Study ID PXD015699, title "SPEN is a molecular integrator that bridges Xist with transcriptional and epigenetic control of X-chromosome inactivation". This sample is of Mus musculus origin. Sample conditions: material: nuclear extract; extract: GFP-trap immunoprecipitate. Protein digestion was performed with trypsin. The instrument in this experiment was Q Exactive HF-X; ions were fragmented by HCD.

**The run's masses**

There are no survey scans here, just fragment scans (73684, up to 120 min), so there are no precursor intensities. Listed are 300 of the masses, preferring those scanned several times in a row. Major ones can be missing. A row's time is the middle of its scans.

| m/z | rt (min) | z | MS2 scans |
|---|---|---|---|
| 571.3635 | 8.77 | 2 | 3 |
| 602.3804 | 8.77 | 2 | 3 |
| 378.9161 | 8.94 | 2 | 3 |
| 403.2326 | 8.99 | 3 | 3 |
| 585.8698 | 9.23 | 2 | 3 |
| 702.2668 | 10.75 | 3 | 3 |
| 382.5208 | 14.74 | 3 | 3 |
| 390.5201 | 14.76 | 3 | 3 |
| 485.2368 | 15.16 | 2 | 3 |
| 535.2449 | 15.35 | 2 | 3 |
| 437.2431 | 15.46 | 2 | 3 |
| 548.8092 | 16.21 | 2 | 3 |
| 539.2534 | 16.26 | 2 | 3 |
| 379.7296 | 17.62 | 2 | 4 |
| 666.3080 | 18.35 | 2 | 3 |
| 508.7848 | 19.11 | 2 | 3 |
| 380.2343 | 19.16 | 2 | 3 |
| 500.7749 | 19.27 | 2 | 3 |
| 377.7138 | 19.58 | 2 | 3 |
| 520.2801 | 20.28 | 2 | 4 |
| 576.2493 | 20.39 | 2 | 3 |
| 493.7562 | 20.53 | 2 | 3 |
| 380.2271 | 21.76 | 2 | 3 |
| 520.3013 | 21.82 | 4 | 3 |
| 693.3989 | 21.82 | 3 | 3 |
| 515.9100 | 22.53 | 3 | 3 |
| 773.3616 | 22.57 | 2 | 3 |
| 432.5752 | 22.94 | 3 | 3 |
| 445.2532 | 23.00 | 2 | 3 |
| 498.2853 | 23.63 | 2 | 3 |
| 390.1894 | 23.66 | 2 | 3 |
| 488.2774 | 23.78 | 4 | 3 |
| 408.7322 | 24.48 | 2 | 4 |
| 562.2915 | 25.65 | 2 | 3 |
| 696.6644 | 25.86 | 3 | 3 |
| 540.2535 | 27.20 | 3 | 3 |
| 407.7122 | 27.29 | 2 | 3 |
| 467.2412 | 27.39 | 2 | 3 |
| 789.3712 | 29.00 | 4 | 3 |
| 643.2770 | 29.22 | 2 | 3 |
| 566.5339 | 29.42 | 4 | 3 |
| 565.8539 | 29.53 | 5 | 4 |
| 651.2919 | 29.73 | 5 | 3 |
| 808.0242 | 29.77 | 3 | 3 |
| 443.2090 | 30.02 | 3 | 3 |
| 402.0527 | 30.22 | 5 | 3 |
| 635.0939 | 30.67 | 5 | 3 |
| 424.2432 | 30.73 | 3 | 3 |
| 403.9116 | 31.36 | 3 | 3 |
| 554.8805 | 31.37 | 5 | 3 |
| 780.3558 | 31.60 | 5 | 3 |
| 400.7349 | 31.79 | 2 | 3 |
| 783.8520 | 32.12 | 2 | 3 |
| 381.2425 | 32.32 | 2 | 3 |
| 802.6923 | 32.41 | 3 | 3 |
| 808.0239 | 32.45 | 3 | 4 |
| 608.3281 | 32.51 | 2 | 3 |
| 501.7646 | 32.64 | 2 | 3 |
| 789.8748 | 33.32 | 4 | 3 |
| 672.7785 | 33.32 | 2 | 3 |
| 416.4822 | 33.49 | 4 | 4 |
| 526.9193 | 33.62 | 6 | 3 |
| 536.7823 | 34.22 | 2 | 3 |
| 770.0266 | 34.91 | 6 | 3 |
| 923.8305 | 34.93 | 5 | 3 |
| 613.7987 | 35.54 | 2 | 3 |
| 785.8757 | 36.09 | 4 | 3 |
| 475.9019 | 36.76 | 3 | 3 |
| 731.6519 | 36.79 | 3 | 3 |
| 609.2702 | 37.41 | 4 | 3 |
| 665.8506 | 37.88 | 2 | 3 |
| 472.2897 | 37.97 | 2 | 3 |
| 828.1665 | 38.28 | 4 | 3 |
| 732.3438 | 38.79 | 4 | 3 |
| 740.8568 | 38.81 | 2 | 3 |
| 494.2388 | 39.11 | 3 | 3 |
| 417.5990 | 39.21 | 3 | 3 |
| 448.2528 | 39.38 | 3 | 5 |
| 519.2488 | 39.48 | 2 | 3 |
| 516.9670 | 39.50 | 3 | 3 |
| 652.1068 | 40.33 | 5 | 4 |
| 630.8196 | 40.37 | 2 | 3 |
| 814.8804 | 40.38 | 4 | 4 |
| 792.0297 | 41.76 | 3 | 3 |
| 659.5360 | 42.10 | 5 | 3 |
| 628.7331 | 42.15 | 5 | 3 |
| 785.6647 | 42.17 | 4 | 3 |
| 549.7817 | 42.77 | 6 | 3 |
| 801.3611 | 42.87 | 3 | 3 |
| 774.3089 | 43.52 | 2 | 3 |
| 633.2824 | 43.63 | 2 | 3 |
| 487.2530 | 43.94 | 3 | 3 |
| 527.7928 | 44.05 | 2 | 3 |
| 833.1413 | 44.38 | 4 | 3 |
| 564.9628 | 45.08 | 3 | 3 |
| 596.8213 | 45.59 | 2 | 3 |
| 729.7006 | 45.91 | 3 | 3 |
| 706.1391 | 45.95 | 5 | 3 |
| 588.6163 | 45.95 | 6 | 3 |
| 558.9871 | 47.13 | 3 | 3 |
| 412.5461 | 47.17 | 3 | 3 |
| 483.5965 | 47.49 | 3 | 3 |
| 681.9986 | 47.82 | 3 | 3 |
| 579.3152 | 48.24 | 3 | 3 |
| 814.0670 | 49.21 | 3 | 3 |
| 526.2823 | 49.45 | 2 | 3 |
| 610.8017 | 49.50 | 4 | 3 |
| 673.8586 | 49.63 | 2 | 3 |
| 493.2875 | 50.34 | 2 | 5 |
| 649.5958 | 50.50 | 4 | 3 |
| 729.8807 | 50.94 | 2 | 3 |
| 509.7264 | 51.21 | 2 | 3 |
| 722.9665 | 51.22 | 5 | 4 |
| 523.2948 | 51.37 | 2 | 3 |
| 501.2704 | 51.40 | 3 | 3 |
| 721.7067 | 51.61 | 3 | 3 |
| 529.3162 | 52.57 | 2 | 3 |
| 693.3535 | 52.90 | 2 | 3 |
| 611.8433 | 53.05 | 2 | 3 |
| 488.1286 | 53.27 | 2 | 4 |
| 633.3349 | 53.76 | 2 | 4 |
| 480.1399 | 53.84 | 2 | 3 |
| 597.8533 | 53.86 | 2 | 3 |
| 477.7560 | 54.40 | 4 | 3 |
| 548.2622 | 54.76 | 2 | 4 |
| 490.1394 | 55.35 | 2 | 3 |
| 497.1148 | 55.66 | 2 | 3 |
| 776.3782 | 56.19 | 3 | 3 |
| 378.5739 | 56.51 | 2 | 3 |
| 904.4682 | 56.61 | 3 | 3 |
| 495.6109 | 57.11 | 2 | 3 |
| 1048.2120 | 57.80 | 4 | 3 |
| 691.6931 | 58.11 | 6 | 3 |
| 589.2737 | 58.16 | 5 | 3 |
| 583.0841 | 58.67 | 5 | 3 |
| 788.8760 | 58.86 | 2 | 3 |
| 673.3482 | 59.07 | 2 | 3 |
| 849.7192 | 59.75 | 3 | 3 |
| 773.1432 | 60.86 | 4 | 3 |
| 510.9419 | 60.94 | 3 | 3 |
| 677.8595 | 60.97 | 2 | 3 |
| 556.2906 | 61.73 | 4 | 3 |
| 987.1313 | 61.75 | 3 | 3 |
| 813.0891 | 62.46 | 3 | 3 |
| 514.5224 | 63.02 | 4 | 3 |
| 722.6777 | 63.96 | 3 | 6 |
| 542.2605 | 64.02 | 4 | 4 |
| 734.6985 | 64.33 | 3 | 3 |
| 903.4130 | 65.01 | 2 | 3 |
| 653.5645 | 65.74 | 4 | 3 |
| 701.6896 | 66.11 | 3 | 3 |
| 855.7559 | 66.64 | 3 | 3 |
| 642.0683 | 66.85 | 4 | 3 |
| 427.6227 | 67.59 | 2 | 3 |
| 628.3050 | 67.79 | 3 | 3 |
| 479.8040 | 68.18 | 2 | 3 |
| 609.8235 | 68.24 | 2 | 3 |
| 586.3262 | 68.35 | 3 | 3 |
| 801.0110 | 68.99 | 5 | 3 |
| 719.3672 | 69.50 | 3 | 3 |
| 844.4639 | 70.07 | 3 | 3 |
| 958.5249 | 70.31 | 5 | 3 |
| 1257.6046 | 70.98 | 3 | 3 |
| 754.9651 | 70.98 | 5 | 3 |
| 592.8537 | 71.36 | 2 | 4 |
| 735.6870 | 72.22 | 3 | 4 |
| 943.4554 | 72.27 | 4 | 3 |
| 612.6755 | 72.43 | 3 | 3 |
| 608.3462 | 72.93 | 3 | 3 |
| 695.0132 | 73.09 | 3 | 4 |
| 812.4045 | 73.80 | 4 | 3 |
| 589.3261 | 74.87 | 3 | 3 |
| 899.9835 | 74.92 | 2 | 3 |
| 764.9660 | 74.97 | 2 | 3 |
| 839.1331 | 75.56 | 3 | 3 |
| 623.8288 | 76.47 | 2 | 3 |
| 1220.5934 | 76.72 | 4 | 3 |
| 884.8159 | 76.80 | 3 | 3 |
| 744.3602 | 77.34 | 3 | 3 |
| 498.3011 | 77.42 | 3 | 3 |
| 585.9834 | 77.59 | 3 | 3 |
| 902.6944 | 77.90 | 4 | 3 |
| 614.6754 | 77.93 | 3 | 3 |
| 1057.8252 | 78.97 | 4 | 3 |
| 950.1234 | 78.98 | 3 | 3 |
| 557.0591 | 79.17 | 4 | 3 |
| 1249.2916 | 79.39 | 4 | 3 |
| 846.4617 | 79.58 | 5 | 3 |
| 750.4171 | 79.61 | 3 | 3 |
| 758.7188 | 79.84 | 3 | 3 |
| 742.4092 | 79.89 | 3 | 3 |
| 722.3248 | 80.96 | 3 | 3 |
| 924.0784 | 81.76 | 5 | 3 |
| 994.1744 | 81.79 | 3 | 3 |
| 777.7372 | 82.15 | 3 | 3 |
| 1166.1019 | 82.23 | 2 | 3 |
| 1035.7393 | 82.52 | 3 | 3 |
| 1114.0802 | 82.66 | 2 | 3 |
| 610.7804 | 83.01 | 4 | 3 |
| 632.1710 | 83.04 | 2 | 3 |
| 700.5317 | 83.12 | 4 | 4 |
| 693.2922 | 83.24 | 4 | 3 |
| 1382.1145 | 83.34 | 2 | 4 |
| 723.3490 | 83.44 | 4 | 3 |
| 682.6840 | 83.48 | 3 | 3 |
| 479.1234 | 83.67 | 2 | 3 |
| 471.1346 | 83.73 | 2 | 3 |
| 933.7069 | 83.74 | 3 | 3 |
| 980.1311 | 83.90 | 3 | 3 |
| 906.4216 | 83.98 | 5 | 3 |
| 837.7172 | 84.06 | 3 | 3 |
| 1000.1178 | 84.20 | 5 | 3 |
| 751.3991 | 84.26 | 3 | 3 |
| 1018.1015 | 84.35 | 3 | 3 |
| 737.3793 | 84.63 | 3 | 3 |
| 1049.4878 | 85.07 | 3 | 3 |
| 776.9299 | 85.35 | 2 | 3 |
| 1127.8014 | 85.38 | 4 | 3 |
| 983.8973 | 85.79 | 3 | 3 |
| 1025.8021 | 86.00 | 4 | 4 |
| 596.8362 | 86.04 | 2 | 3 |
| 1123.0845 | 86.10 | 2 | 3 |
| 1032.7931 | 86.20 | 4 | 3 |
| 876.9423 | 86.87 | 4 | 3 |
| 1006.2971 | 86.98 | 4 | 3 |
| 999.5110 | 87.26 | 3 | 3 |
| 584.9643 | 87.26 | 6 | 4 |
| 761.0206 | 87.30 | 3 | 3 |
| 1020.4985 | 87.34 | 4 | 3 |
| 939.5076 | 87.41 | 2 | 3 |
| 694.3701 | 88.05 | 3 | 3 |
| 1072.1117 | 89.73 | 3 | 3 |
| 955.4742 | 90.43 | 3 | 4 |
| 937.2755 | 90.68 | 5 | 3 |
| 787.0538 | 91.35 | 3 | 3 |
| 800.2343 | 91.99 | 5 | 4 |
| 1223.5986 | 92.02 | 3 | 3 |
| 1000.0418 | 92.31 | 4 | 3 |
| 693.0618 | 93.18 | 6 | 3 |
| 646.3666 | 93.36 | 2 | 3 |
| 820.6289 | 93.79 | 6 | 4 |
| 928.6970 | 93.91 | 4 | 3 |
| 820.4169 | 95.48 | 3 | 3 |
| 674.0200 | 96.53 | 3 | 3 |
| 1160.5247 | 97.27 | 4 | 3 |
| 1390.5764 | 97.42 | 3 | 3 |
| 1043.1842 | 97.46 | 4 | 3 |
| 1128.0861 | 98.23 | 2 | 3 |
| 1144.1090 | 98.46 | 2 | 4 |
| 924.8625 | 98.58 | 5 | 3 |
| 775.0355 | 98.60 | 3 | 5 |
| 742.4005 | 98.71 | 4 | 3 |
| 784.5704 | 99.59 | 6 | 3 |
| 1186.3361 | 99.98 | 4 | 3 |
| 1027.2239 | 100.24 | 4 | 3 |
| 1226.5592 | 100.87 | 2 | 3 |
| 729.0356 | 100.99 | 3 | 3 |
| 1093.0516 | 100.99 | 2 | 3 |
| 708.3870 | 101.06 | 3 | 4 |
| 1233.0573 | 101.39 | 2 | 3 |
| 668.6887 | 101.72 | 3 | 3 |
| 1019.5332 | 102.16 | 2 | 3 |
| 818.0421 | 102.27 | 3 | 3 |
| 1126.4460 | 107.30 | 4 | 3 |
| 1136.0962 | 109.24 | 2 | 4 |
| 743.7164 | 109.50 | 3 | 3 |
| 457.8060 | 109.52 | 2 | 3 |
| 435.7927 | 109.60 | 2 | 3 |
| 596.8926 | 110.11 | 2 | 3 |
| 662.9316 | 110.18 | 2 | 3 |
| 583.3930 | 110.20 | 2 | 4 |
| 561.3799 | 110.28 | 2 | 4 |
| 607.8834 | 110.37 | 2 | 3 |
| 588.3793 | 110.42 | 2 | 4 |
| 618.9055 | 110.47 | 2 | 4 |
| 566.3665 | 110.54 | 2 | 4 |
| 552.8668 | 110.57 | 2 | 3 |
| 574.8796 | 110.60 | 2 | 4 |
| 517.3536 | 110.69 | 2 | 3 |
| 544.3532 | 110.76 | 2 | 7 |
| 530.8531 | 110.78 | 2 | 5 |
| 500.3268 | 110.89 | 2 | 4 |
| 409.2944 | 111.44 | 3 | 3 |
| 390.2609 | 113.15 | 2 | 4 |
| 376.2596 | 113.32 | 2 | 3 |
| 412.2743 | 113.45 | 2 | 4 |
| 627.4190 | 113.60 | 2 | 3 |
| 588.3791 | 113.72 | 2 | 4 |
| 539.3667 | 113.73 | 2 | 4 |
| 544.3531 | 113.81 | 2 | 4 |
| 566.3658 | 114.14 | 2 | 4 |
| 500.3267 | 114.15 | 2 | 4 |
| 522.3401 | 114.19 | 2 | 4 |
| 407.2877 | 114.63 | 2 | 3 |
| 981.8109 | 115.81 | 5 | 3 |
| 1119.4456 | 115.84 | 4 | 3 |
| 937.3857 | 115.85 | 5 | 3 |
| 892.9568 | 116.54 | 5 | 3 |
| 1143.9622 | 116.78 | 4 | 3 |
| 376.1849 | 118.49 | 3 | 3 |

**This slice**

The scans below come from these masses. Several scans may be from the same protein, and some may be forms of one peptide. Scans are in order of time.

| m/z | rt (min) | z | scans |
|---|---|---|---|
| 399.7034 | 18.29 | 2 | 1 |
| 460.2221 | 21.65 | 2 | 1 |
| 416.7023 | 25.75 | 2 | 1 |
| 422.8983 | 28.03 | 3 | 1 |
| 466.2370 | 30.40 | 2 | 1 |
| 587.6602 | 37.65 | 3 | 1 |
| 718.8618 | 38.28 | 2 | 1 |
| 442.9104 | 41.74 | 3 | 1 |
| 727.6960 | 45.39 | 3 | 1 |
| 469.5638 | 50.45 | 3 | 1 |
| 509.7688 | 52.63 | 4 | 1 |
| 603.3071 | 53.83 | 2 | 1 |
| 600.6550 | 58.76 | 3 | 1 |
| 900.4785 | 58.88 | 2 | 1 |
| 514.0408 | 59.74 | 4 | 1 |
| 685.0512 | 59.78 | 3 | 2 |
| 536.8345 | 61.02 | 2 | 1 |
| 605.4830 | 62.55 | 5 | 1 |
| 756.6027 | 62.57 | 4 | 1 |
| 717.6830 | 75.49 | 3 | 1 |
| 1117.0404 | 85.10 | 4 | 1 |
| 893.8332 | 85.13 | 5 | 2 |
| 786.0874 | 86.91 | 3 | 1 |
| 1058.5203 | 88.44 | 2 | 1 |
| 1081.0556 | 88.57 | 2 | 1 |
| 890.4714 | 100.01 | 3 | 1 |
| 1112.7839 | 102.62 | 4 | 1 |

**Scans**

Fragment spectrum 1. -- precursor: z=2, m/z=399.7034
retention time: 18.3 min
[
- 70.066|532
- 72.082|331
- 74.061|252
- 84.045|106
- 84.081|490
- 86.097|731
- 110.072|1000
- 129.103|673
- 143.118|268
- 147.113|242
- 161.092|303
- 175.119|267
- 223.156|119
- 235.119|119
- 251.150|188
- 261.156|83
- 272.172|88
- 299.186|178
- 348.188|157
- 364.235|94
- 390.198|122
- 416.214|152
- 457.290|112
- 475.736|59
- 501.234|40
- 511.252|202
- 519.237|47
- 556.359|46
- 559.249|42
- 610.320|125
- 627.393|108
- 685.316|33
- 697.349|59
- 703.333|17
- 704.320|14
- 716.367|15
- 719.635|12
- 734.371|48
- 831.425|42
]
Matched peaks:
72.082	immonium V
74.061	a1
84.081	immonium K-17
129.103	y1-18
147.113	y1
161.092	a2
261.156	y2
348.188	y3
511.252	y4
610.320	y5
697.349	y6
Putative peptide: TSVYSNK
Confidence in the match: confident, 99%
From: Structural maintenance of chromosomes protein 5 (Smc5, Q8CG46)

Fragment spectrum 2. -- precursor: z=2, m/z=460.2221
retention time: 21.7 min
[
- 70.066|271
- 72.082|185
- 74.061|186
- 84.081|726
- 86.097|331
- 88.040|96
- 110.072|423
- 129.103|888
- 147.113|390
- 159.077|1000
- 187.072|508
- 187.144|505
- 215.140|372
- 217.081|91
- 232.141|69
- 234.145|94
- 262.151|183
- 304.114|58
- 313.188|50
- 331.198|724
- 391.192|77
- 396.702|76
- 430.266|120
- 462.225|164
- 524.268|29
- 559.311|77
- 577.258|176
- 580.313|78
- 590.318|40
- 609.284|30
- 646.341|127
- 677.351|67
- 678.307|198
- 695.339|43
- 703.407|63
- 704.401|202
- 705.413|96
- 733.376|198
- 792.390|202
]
Matched peaks:
70.066	immonium P
72.082	immonium V
84.081	immonium K-17
88.040	a1
129.103	y1-18
147.113	y1
159.077	a2
187.072	b2
217.081	int. SE
234.145	y2
304.114	int. SSE
313.188	y3-18
331.198	y3
430.266	y4
559.311	y5
646.341	y6
733.376	y7
Putative peptide: DASSEVPSK
Confidence in the match: confident, 99%
From: Structural maintenance of chromosomes protein 5 (Smc5, Q8CG46)

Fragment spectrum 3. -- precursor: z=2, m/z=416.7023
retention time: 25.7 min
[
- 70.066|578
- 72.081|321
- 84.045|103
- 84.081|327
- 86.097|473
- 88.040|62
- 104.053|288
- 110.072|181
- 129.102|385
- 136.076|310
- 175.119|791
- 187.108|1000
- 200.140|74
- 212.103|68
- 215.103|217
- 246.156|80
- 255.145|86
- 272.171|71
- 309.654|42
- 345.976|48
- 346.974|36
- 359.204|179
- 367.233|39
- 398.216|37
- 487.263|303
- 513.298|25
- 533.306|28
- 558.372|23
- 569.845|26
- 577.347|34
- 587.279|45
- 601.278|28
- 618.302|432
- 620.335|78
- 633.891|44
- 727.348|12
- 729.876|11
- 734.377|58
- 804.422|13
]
Matched peaks:
70.066	immonium P
72.081	immonium V
84.045	immonium Q-17
88.040	a1
104.053	immonium M
175.119	y1
187.108	a2
215.103	b2
255.145	y2-17
272.171	y2
309.654	y5^2
359.204	y3
487.263	y4
601.278	y5-17
618.302	y5
Putative peptide: DVMQSPR
Confidence in the match: confident, 99%
From: SUMO-interacting motif-containing protein 1 (Simc1, E9Q6E9)

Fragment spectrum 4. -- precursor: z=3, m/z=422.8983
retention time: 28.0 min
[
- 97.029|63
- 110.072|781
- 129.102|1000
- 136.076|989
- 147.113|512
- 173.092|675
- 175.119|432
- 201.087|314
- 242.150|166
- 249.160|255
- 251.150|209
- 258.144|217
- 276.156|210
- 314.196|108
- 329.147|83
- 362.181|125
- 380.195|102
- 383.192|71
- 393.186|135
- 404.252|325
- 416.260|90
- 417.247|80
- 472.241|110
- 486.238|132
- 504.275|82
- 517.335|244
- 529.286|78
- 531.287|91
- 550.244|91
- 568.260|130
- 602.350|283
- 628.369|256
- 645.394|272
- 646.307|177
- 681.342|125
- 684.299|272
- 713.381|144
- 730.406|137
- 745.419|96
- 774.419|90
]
Matched peaks:
110.072	immonium H
175.119	y1
251.150	b2
362.181	b3-18
380.195	b3
417.247	y3
531.287	y4
646.307	y5
774.419	y6
Putative peptide: HLELKDNELR
Confidence in the match: confident, 99%
From: Structural maintenance of chromosomes protein 5 (Smc5, Q8CG46)

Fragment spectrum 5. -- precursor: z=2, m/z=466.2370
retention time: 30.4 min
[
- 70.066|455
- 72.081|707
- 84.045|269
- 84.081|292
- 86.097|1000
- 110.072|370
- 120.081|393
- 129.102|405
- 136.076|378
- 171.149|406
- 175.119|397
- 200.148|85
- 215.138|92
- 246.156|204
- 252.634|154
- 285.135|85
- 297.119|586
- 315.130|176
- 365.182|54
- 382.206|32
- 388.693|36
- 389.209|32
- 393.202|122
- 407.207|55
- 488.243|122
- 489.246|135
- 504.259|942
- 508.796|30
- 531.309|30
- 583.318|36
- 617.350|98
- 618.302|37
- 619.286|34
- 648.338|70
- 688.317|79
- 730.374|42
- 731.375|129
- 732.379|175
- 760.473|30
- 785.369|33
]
Matched peaks:
70.066	immonium P
84.045	immonium E-18
86.097	immonium L/I
175.119	y1
252.634	y4^2
297.119	b3-18
315.130	b3
393.202	y7-17^2
407.207	y3
504.259	y4
617.350	y5
Putative peptide: EGQIPMTR
Confidence in the match: fairly confident, 95%
From: Structural maintenance of chromosomes protein 5 (Smc5, Q8CG46)

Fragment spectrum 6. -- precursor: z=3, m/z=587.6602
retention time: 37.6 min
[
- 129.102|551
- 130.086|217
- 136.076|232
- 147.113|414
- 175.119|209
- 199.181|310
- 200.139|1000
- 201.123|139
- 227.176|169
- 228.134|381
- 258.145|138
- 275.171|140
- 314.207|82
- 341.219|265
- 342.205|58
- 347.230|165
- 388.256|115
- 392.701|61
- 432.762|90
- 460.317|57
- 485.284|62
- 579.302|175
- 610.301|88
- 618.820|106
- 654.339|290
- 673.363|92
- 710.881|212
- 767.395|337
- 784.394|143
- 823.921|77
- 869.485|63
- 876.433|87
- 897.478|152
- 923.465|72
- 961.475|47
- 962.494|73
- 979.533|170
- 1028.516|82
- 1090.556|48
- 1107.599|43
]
Matched peaks:
129.102	y1-18
130.086	y1-17
147.113	y1
199.181	int. LL-28
200.139	a2
201.123	int. TV
227.176	int. LL
228.134	b2
314.207	int. ITV
341.219	b3
347.230	y3
460.317	y4
618.820	y11^2
654.339	y12^2
710.881	y13^2
979.533	y9
1090.556	y10-17
1107.599	y10
Putative peptide: NLLLAEQGSTHHITVK
Confidence in the match: confident, 99%
From: Desmoplakin (Dsp, E9Q557)

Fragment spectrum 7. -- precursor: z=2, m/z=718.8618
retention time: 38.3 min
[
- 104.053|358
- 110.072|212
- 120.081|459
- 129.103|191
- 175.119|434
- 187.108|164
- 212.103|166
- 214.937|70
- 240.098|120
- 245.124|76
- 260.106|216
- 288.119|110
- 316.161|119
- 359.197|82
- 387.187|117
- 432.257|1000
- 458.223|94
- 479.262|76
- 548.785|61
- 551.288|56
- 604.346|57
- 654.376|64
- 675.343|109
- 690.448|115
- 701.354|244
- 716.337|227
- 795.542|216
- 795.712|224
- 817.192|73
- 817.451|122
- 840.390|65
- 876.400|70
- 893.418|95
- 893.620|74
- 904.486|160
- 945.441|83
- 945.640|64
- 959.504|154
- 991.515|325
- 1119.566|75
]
Matched peaks:
104.053	immonium M
175.119	y1
187.108	b2
551.288	y11-18^2
604.346	y5
675.343	y13^2
817.451	y8
904.486	y9
991.515	y10
1119.566	y11
Putative peptide: SVMQSSGGVTQSLR
Confidence in the match: confident, 99%
From: SUMO-interacting motif-containing protein 1 (Simc1, E9Q6E9)

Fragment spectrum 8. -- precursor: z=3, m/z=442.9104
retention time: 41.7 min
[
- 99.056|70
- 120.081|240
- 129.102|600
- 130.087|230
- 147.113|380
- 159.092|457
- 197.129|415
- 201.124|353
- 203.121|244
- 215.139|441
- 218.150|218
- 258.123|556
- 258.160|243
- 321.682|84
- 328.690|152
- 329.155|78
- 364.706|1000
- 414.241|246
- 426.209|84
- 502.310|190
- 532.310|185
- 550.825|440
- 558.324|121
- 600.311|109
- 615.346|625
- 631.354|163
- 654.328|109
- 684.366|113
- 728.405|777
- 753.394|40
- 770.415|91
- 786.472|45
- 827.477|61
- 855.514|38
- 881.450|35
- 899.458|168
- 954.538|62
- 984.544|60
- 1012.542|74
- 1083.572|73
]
Matched peaks:
129.102	y1-18
130.087	y1-17
147.113	y1
159.092	immonium W
197.129	int. VP
215.139	a2
258.123	int. AW
364.706	y6^2
414.241	y7^2
502.310	y4
631.354	y5
728.405	y6
827.477	y7
Putative peptide: ELAWVPEAQRK
Confidence in the match: confident, 99%
From: Zinc finger protein neuro-d4 (Dpf1, Q9QX66)

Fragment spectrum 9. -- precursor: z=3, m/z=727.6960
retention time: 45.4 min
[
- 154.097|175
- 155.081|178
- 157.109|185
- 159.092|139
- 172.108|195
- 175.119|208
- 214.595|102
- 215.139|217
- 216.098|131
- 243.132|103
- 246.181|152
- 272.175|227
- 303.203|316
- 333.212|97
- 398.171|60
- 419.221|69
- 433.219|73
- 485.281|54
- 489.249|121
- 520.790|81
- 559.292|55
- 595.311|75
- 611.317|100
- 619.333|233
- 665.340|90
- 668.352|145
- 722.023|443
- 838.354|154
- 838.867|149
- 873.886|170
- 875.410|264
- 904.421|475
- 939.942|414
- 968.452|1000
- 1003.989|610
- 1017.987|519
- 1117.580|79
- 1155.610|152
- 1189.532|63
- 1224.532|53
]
Matched peaks:
159.092	immonium W
246.181	y2
303.203	y3
595.311	y5
611.317	y10^2
665.340	b10^2
668.352	b5
722.023	p-17^3
939.942	b14^2
968.452	b15^2
1003.989	y16-18^2
1017.987	b16^2
Putative peptide: RPWVEYENVRQEYEGVK
Confidence in the match: confident, 99%
From: Structural maintenance of chromosomes protein 5 (Smc5, Q8CG46)

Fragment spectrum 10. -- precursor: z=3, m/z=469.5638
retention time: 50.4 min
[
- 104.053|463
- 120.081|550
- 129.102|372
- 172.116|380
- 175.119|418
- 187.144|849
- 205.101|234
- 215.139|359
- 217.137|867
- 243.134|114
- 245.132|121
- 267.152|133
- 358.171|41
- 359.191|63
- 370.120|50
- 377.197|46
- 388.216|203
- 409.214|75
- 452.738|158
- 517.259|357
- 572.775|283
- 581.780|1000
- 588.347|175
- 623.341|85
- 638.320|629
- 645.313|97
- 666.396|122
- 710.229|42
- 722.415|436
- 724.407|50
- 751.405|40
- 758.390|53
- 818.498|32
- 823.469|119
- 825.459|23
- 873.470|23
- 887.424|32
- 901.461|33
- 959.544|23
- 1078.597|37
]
Matched peaks:
104.053	immonium M
175.119	y1
215.139	int. LE-28
217.137	a2
243.134	int. LE
245.132	b2
267.152	y4^2
388.216	y6^2
452.738	y7^2
517.259	y8^2
572.775	y9-18^2
581.780	y9^2
638.320	y10^2
645.313	y5-17
Putative peptide: MLEEELEAMRR
Confidence in the match: confident, 99%
From: Desmoplakin (Dsp, E9Q557)

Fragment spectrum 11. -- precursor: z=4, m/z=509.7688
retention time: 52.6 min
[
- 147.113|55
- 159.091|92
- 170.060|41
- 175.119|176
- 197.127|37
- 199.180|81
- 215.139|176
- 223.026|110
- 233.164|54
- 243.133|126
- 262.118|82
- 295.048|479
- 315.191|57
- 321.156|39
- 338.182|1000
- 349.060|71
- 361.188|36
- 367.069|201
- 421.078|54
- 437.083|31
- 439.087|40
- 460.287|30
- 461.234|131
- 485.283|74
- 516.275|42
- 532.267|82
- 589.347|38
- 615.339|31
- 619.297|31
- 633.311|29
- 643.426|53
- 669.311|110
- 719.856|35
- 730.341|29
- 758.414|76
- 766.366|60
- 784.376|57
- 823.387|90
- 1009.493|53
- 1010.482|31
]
Matched peaks:
175.119	y1
215.139	a2
243.133	b2
669.311	y5
719.856	y13^2
766.366	y6
784.376	y14^2
823.387	y7
1009.493	y9
Putative peptide: IELLEATEKSVGPPEMHR
Confidence in the match: fairly confident, 90%
From: Structural maintenance of chromosomes protein 5 (Smc5, Q8CG46)

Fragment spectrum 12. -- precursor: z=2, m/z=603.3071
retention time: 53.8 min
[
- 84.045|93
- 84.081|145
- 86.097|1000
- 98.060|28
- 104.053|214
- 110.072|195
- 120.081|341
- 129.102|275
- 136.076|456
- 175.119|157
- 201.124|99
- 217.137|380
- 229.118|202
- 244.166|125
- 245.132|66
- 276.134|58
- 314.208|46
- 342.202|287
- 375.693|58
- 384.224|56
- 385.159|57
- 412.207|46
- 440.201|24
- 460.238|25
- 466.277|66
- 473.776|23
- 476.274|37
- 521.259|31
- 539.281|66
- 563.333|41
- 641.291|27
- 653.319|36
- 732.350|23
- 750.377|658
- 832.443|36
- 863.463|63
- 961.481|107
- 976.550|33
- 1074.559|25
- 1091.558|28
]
Matched peaks:
84.045	immonium E-18
84.081	immonium K-17
86.097	immonium L/I
104.053	immonium M
129.102	y1-18
217.137	a2
245.132	b2
476.274	y4
832.443	y7
961.481	y8
1074.559	y9
Putative peptide: MIEDLQSELK
Confidence in the match: fairly confident, 90%
From: Structural maintenance of chromosomes protein 5 (Smc5, Q8CG46)

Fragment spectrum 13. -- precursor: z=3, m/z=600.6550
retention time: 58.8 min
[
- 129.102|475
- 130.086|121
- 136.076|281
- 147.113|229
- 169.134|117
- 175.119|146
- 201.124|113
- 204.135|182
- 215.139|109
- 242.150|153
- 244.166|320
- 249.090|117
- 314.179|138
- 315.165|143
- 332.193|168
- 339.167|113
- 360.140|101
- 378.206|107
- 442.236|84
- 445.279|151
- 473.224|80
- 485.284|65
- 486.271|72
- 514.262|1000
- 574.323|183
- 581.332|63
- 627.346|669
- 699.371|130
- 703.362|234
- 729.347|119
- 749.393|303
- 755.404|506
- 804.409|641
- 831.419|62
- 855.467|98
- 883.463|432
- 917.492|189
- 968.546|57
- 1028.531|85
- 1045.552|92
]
Matched peaks:
129.102	y1-18
130.086	y1-17
147.113	y1
204.135	y2
215.139	int. LT
242.150	int. IQ
314.179	b5^2
315.165	y3-17
332.193	y3
360.140	int. TEE
378.206	b6^2
442.236	b7^2
445.279	y4
473.224	int. LTEE
514.262	b4
574.323	y5
627.346	b5
699.371	y12-18^2
703.362	y6
749.393	y13-17^2
755.404	b6
804.409	y7
855.467	a7
883.463	b7
917.492	y8
1028.531	y9-17
1045.552	y9
Putative peptide: REVEIQQLTEELQGK
Confidence in the match: confident, 99%
From: Structural maintenance of chromosomes protein 5 (Smc5, Q8CG46)

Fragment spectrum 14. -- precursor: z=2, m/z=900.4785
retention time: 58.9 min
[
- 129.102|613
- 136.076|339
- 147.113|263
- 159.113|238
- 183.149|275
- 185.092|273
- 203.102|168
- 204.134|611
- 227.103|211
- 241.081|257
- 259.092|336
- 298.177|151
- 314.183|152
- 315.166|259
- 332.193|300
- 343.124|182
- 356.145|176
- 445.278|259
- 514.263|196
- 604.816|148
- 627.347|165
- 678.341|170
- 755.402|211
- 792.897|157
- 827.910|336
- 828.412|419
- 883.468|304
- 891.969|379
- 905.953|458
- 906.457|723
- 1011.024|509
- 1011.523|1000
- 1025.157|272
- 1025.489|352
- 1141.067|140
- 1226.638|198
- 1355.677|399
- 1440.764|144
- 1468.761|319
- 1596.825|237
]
Same neutral mass as scan 13, in a different charge state and at about the same time. The peaks in common include scan 13's b4, b5, b6, b7, y1, y2, y3 and y4.
Matched peaks:
129.102	y1-18
147.113	y1
204.134	y2
314.183	y3-18
315.166	y3-17
332.193	y3
445.278	y4
514.263	b4
604.816	b10-18^2
627.347	b5
678.341	b11^2
755.402	b6
883.468	b7
891.969	p-17^2
1226.638	b10
1355.677	b11
1440.764	a12
1468.761	b12
1596.825	b13
Putative peptide: REVEIQQLTEELQGK
Confidence in the match: confident, 99%
From: Structural maintenance of chromosomes protein 5 (Smc5, Q8CG46)

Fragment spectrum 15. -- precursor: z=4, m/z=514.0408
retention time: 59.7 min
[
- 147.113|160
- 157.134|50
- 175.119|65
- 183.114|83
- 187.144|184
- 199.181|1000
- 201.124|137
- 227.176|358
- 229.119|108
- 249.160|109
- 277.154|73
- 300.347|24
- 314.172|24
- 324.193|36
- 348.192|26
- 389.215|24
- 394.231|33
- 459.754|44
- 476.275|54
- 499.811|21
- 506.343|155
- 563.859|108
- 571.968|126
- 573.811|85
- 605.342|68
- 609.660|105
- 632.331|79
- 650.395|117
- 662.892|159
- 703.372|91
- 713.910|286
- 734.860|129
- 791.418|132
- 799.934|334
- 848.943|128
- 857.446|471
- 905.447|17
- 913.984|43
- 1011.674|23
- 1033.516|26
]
Matched peaks:
147.113	y1
199.181	a2
201.124	int. ID-28
227.176	b2
229.119	int. ID
476.275	y13^3
506.343	y8^2
563.859	y9^2
571.968	y16^3
609.660	y17^3
713.910	y13^2
799.934	y15^2
857.446	y16^2
913.984	y17^2
1011.674	y8
Putative peptide: LLIDGDGAGDDRRINLLVK
Confidence in the match: fairly confident, 90%
From: THO complex subunit 7 homolog (Thoc7, Q7TMY4)

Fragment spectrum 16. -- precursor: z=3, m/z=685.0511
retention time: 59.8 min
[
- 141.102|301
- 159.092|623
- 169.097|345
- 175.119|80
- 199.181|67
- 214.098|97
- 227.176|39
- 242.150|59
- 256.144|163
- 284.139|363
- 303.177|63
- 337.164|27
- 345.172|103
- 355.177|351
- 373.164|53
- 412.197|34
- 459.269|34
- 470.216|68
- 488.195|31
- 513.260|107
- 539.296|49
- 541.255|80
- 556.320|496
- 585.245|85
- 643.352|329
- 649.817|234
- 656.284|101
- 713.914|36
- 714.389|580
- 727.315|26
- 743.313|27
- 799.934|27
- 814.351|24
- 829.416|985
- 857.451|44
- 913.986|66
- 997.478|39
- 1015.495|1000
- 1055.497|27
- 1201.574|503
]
Same neutral mass as scan 15, at another charge and at about the same time. The peaks in common include scan 15's b2, y13^2, y15^2, y16^2 and y17^2.
Matched peaks:
199.181	a2
227.176	b2
713.914	y13^2
799.934	y15^2
857.451	y16^2
913.986	y17^2
Putative peptide: LLIDGDGAGDDRRINLLVK
Confidence in the match: tentative, 60%
From: THO complex subunit 7 homolog (Thoc7, Q7TMY4), if the peptide is right
Likely co-fragmented peptide: APWWDASPGVQR (2+, m/z 685.34): b2 169.097, y1 175.119, y2 303.177, b3 355.177, y4 459.269, b4 541.255, y5 556.320, y6 643.352, b5 656.284, y7 714.389, b6 727.315, b7 814.351, y8 829.416, y9 1015.495, y10 1201.574

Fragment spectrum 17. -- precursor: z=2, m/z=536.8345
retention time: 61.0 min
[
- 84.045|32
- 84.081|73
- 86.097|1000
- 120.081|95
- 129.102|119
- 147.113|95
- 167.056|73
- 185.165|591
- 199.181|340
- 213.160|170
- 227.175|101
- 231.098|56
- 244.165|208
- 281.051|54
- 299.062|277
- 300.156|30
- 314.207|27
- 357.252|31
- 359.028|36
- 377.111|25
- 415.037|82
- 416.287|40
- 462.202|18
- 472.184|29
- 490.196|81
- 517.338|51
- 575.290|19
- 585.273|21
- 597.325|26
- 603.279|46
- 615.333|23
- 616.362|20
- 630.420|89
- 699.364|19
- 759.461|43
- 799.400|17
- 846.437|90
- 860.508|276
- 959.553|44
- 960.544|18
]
Matched peaks:
84.045	immonium E-18
84.081	immonium K-17
86.097	immonium L/I
129.102	y1-18
147.113	y1
185.165	a2
213.160	b2
231.098	int. TE
314.207	b3
416.287	y4
517.338	y5
630.420	y6
759.461	y7
860.508	y8
Putative peptide: LVTELTGLVK
Confidence in the match: confident, 99%
From: Structural maintenance of chromosomes protein 5 (Smc5, Q8CG46)

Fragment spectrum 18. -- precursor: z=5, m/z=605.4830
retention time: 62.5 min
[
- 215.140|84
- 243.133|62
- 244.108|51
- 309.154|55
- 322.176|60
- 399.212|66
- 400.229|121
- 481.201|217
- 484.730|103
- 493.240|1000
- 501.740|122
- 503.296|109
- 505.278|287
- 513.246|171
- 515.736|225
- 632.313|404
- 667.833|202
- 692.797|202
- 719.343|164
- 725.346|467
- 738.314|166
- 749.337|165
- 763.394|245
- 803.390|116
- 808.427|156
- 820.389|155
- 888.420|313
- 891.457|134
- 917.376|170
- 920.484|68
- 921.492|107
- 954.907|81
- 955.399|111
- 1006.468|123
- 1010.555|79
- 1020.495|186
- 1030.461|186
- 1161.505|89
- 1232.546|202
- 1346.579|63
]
Matched peaks:
244.108	int. WG
399.212	y3
501.740	y8-18^2
513.246	y4
515.736	b8^2
632.313	y11^2
667.833	y12^2
725.346	y13^2
738.314	b12^2
763.394	y6
803.390	y15^2
891.457	y7
917.376	b7
1020.495	y8
1030.461	b8
1161.505	b9
1232.546	b10
Putative peptide: QQREEMDLMAWGVDAGSVEQHINSHR
Confidence in the match: confident, 99%
From: Desmoplakin (Dsp, E9Q557)

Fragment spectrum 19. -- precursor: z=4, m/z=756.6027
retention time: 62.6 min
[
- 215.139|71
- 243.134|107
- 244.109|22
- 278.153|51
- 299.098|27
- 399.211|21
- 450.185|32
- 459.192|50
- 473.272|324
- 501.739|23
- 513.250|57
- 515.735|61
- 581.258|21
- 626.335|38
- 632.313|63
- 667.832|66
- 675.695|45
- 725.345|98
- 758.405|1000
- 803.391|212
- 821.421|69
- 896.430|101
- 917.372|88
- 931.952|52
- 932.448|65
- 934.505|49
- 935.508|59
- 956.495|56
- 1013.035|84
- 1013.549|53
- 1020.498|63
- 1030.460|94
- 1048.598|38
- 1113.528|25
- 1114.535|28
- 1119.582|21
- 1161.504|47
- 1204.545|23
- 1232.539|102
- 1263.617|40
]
Same neutral mass as scan 18, in a different charge state and at about the same time. The peaks in common include that scan's b10, y3, y4, y8, y11^2, y12^2, y13^2 and y15^2.
Matched peaks:
399.211	y3
450.185	b7-18^2
459.192	b7^2
513.250	y4
515.735	b8^2
581.258	b9^2
626.335	y5
632.313	y11^2
667.832	y12^2
725.345	y13^2
803.391	y15^2
896.430	y16^2
917.372	b7
931.952	y17^2
932.448	y17^2 isotope
1020.498	y8
1030.460	b8
1161.504	b9
1204.545	a10
1232.539	b10
1263.617	y11
Putative peptide: QQREEMDLMAWGVDAGSVEQHINSHR
Confidence in the match: confident, 99%
From: Desmoplakin (Dsp, E9Q557)

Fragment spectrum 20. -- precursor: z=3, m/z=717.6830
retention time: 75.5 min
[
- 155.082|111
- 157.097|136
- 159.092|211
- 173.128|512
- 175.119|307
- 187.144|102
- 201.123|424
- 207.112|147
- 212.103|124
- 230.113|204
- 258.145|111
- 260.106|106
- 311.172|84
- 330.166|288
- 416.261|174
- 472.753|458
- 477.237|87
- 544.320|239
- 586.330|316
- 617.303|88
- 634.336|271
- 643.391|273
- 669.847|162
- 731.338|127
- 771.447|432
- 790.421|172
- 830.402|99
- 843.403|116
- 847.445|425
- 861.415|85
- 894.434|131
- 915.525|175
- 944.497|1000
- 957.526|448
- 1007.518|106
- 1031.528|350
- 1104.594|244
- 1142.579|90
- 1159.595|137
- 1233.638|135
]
Matched peaks:
155.082	int. PG
157.097	b2
173.128	int. VT-28
175.119	y1
201.123	int. VT
212.103	int. PGG
230.113	int. TQ
258.145	b3
260.106	int. MQ
311.172	int. PGGV
472.753	y9^2
617.303	y5-17
634.336	y5
790.421	y7
843.403	b9-18
847.445	y8
861.415	b9
944.497	y9
1031.528	y10
1159.595	y11
Putative peptide: GVTQSLGSMMQSPGGVMQSLR
Confidence in the match: confident, 99%
From: SUMO-interacting motif-containing protein 1 (Simc1, E9Q6E9)

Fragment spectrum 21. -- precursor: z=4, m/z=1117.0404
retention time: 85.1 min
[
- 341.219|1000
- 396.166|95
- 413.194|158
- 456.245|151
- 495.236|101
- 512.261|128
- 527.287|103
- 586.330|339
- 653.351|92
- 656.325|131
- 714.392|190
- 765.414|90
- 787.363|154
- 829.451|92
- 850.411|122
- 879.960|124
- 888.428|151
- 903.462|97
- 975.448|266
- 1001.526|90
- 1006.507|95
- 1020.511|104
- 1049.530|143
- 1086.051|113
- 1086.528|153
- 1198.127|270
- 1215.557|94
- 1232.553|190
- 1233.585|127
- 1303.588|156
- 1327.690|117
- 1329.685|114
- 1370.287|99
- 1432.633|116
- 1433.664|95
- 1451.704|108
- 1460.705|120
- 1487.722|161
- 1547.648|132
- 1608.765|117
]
Matched peaks:
341.219	y3
396.166	b3-17
413.194	b3
456.245	y4
495.236	b4-17
512.261	b4
527.287	y5
653.351	b11^2
656.325	y6
765.414	b13-17^2
787.363	y7
829.451	b14-17^2
879.960	b15-17^2
888.428	y8
975.448	y9
1215.557	y22-18^2
1232.553	y11
1303.588	y12
1432.633	y13
1547.648	y14
1608.765	b28-17^2
Putative peptide: QFHVLLSTIHELQQTLENDDKLSEVDEAQESTMEADPKP
Confidence in the match: fairly confident, 90%
From: THO complex subunit 7 homolog (Thoc7, Q7TMY4)

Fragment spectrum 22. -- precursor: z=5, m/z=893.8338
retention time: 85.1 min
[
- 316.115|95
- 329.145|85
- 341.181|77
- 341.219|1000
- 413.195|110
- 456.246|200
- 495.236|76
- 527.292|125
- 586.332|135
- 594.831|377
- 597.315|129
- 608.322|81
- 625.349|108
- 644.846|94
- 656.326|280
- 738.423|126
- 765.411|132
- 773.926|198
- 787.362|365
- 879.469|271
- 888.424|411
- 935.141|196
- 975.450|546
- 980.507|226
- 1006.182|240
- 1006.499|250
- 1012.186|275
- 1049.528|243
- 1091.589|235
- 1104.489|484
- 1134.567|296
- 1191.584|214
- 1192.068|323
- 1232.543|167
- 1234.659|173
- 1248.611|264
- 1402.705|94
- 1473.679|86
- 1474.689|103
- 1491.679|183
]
The same neutral mass as scan 21, at another charge and at about the same time. The peaks in common include that scan's y3, y4, y5, y6, y7, y8, y9 and y11.
Matched peaks:
316.115	int. DEA
329.145	int. EAQ
341.181	int. DPK
341.219	y3
413.195	b3
456.246	y4
495.236	b4-17
527.292	y5
608.322	b5-17
625.349	b5
644.846	b11-17^2
656.326	y6
738.423	b6
765.411	b13-17^2
773.926	b13^2
787.362	y7
879.469	b15-18^2
888.424	y8
975.450	y9
1104.489	y10
1232.543	y11
Putative peptide: QFHVLLSTIHELQQTLENDDKLSEVDEAQESTMEADPKP
Confidence in the match: fairly confident, 90%
From: THO complex subunit 7 homolog (Thoc7, Q7TMY4)

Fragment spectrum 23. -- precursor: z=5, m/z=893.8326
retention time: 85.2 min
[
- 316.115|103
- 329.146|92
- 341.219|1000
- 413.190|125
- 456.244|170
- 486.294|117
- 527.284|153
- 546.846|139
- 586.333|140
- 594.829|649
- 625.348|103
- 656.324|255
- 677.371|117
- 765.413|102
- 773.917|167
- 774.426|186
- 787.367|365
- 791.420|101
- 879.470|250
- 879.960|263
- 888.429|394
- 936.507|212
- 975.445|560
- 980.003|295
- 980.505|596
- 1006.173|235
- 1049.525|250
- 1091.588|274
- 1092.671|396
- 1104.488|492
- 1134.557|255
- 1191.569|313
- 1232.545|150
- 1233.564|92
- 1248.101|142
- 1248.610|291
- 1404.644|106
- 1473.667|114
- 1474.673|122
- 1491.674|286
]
The same neutral mass as scan 21, at another charge and at about the same time. Recurring here: scan 21's b3, y3, y4, y5, y6, y7, y9 and y11.
Matched peaks:
316.115	int. DEA
329.146	int. EAQ
341.219	y3
413.190	b3
456.244	y4
527.284	y5
625.348	b5
656.324	y6
765.413	b13-17^2
773.917	b13^2
774.426	b13^2 isotope
787.367	y7
879.470	b15-18^2
879.960	b15-17^2
936.507	b16-17^2
975.445	y9
1104.488	y10
1232.545	y11
Putative peptide: QFHVLLSTIHELQQTLENDDKLSEVDEAQESTMEADPKP
Confidence in the match: fairly confident, 90%
From: THO complex subunit 7 homolog (Thoc7, Q7TMY4)

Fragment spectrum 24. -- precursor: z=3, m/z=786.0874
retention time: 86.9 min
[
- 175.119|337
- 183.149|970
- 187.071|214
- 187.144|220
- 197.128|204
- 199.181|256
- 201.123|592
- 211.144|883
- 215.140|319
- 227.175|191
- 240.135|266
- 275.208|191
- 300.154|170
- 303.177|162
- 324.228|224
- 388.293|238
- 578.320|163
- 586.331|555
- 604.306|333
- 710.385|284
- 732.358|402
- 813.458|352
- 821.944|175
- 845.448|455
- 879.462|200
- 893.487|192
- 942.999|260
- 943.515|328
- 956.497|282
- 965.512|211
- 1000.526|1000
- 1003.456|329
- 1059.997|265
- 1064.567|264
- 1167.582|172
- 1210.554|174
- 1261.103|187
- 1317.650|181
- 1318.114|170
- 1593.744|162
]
Matched peaks:
175.119	y1
201.123	a2
303.177	y2
604.306	y5
732.358	y6
821.944	y14^2
845.448	y7
942.999	y16^2
1000.526	y17^2
1064.567	y18^2
Putative peptide: DLKDEIVRLNDSILQATEQR
Confidence in the match: fairly confident, 90%
From: Desmoplakin (Dsp, E9Q557)

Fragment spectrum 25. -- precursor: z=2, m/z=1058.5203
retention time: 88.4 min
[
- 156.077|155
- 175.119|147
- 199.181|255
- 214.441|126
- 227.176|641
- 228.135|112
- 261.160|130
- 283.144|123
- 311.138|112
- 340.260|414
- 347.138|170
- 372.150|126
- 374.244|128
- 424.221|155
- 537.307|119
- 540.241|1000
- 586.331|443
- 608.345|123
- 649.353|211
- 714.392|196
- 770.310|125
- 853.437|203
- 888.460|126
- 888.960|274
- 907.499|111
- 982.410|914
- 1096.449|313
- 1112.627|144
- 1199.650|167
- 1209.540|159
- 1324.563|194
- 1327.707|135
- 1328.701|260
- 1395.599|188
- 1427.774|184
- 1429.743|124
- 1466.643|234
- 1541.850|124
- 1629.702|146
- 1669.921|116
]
Matched peaks:
156.077	y1
199.181	a2
227.176	b2
228.135	int. LN
261.160	int. LF
283.144	int. FY-28
311.138	int. FY
340.260	b3
372.150	y3
374.244	int. LLF
424.221	int. LFY
537.307	int. LLFY
540.241	y5
907.499	b8
982.410	y9
1096.449	y10
1209.540	y11
1324.563	y12
1395.599	y13
1429.743	b13-18
1466.643	y14
1629.702	y15
Putative peptide: LLLFYAADLNPDTEPASEH
Confidence in the match: confident, 99%
From: SUMO-interacting motif-containing protein 1 (Simc1, E9Q6E9)

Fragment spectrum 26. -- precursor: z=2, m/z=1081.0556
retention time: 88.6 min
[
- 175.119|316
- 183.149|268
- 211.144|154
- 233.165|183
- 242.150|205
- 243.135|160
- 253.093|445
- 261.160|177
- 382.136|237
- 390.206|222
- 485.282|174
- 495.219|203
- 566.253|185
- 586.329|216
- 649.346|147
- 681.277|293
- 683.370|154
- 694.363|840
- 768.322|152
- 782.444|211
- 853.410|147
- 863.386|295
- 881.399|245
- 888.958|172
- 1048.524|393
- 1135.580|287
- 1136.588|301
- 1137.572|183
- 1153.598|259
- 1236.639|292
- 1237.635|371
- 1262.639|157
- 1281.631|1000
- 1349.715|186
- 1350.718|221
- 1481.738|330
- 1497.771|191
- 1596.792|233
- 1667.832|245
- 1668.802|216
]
Matched peaks:
175.119	y1
233.165	a2
261.160	b2
390.206	b3
694.363	y6
1135.580	y11
1136.588	y11 isotope
1236.639	y12
1237.635	y12 isotope
1349.715	y13
1350.718	y13 isotope
Putative peptide: FLEFQFLTGGLVDPEVHGR
Confidence in the match: fairly confident, 90%
From: Desmoplakin (Dsp, E9Q557)

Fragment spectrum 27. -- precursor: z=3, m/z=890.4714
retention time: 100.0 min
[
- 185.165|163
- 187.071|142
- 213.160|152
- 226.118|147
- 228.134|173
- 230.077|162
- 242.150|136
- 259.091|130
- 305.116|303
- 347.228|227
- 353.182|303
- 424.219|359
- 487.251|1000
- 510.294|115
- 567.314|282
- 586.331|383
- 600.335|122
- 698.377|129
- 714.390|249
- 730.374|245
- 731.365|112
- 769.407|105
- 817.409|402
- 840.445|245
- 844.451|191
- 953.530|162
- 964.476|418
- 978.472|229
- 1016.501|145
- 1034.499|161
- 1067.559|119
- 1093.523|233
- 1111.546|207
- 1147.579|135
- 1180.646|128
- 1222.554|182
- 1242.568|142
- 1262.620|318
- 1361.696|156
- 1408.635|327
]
Matched peaks:
185.165	a2
213.160	b2
242.150	int. VAA
487.251	y4
600.335	y5
698.377	b6
730.374	y6-17
769.407	b7
840.445	b8
953.530	b9
978.472	y8
1262.620	y11
1361.696	y12
Putative peptide: IVEEQVAALNIQVGNLCQFLPQDK
Confidence in the match: confident, 99%
From: Structural maintenance of chromosomes protein 5 (Smc5, Q8CG46)

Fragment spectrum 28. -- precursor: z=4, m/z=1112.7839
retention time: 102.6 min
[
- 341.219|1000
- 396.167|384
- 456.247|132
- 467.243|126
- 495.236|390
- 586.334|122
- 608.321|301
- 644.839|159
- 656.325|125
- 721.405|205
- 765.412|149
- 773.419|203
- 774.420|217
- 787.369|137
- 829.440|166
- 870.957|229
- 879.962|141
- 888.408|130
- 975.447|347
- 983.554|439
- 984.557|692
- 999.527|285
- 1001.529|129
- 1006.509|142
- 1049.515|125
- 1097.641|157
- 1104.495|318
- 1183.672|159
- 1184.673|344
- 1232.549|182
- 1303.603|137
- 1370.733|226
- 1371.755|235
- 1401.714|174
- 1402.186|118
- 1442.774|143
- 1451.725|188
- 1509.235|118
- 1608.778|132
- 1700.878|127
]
Against scan 23, the neutral mass is about 17.02 Da lighter. Recurring here: scan 23's y3, y4, y6, y7, y9, y10 and y11. Moved by the same mass, divided by the ion's charge: scan 23's b3 to 396.167, b5 to 608.321, b13^2 to 765.412.
Matched peaks:
341.219	y3
396.167	b3
456.247	y4
467.243	a4
495.236	b4
608.321	b5
644.839	b11^2
656.325	y6
721.405	b6
765.412	b13^2
787.369	y7
829.440	b14^2
870.957	b15-18^2
879.962	b15^2
888.408	y8
975.447	y9
1104.495	y10
1232.549	y11
1401.714	b24^2
1608.778	b28^2
Putative peptide: [Gln->pyro-Glu]-QFHVLLSTIHELQQTLENDDKLSEVDEAQESTMEADPKP
Confidence in the match: fairly confident, 90%
From: THO complex subunit 7 homolog (Thoc7, Q7TMY4)

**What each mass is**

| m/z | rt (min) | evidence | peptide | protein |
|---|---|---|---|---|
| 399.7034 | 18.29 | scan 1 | TSVYSNK | Smc5 |
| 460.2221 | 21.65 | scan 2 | DASSEVPSK | Smc5 |
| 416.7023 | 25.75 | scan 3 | DVMQSPR | Simc1 |
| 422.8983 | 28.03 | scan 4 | HLELKDNELR | Smc5 |
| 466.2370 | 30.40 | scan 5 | EGQIPMTR | Smc5 |
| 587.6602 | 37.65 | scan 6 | NLLLAEQGSTHHITVK | Dsp |
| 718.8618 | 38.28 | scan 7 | SVMQSSGGVTQSLR | Simc1 |
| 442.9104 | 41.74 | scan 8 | ELAWVPEAQRK | Dpf1 |
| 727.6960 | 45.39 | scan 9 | RPWVEYENVRQEYEGVK | Smc5 |
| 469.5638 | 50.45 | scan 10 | MLEEELEAMRR | Dsp |
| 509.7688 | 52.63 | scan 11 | IELLEATEKSVGPPEMHR | Smc5 |
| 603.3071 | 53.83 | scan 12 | MIEDLQSELK | Smc5 |
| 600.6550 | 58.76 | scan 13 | REVEIQQLTEELQGK | Smc5 |
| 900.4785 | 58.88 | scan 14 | REVEIQQLTEELQGK | Smc5 |
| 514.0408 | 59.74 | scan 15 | LLIDGDGAGDDRRINLLVK | Thoc7 |
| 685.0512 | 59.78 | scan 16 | LLIDGDGAGDDRRINLLVK (uncertain) | Thoc7, if the peptide is right |
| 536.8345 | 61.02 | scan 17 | LVTELTGLVK | Smc5 |
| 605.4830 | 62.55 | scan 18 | QQREEMDLMAWGVDAGSVEQHINSHR | Dsp |
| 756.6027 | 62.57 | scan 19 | QQREEMDLMAWGVDAGSVEQHINSHR | Dsp |
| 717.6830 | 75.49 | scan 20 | GVTQSLGSMMQSPGGVMQSLR | Simc1 |
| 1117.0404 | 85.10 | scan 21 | QFHVLLSTIHELQQTLENDDKLSEVDEAQESTMEADPKP | Thoc7 |
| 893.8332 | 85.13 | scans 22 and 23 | QFHVLLSTIHELQQTLENDDKLSEVDEAQESTMEADPKP | Thoc7 |
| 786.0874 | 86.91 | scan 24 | DLKDEIVRLNDSILQATEQR | Dsp |
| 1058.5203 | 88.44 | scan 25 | LLLFYAADLNPDTEPASEH | Simc1 |
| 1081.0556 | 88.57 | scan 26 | FLEFQFLTGGLVDPEVHGR | Dsp |
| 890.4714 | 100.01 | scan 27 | IVEEQVAALNIQVGNLCQFLPQDK | Smc5 |
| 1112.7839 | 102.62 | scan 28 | [Gln->pyro-Glu]-QFHVLLSTIHELQQTLENDDKLSEVDEAQESTMEADPKP | Thoc7 |

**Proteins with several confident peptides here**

- Scans 1, 2, 4, 5, 9, 11, 12, 13, 14, 17 and 27: 10 peptides of Structural maintenance of chromosomes protein 5 (Smc5, Q8CG46). These scans cover residues 23-31, 160-183, 193-210, 270-286, 301-308, 379-388, 623-629, 682-691, 749-758 and 896-910 of its 1101 residues.
- Scans 3, 7, 20 and 25: 4 peptides of SUMO-interacting motif-containing protein 1 (Simc1, E9Q6E9). These scans cover residues 471-477, 492-526 and 1336-1354 of its 1354 residues.
- Scans 6, 10, 18, 19, 24 and 26: 5 peptides of Desmoplakin (Dsp, E9Q557). These scans cover residues 209-234, 702-717, 1260-1279, 1605-1615 and 2738-2756 of its 2883 residues.
- Scans 15, 21, 22, 23 and 28: 2 peptides of THO complex subunit 7 homolog (Thoc7, Q7TMY4). These scans cover residues 14-32 and 166-204 of its 204 residues. Scan 16 may belong here too.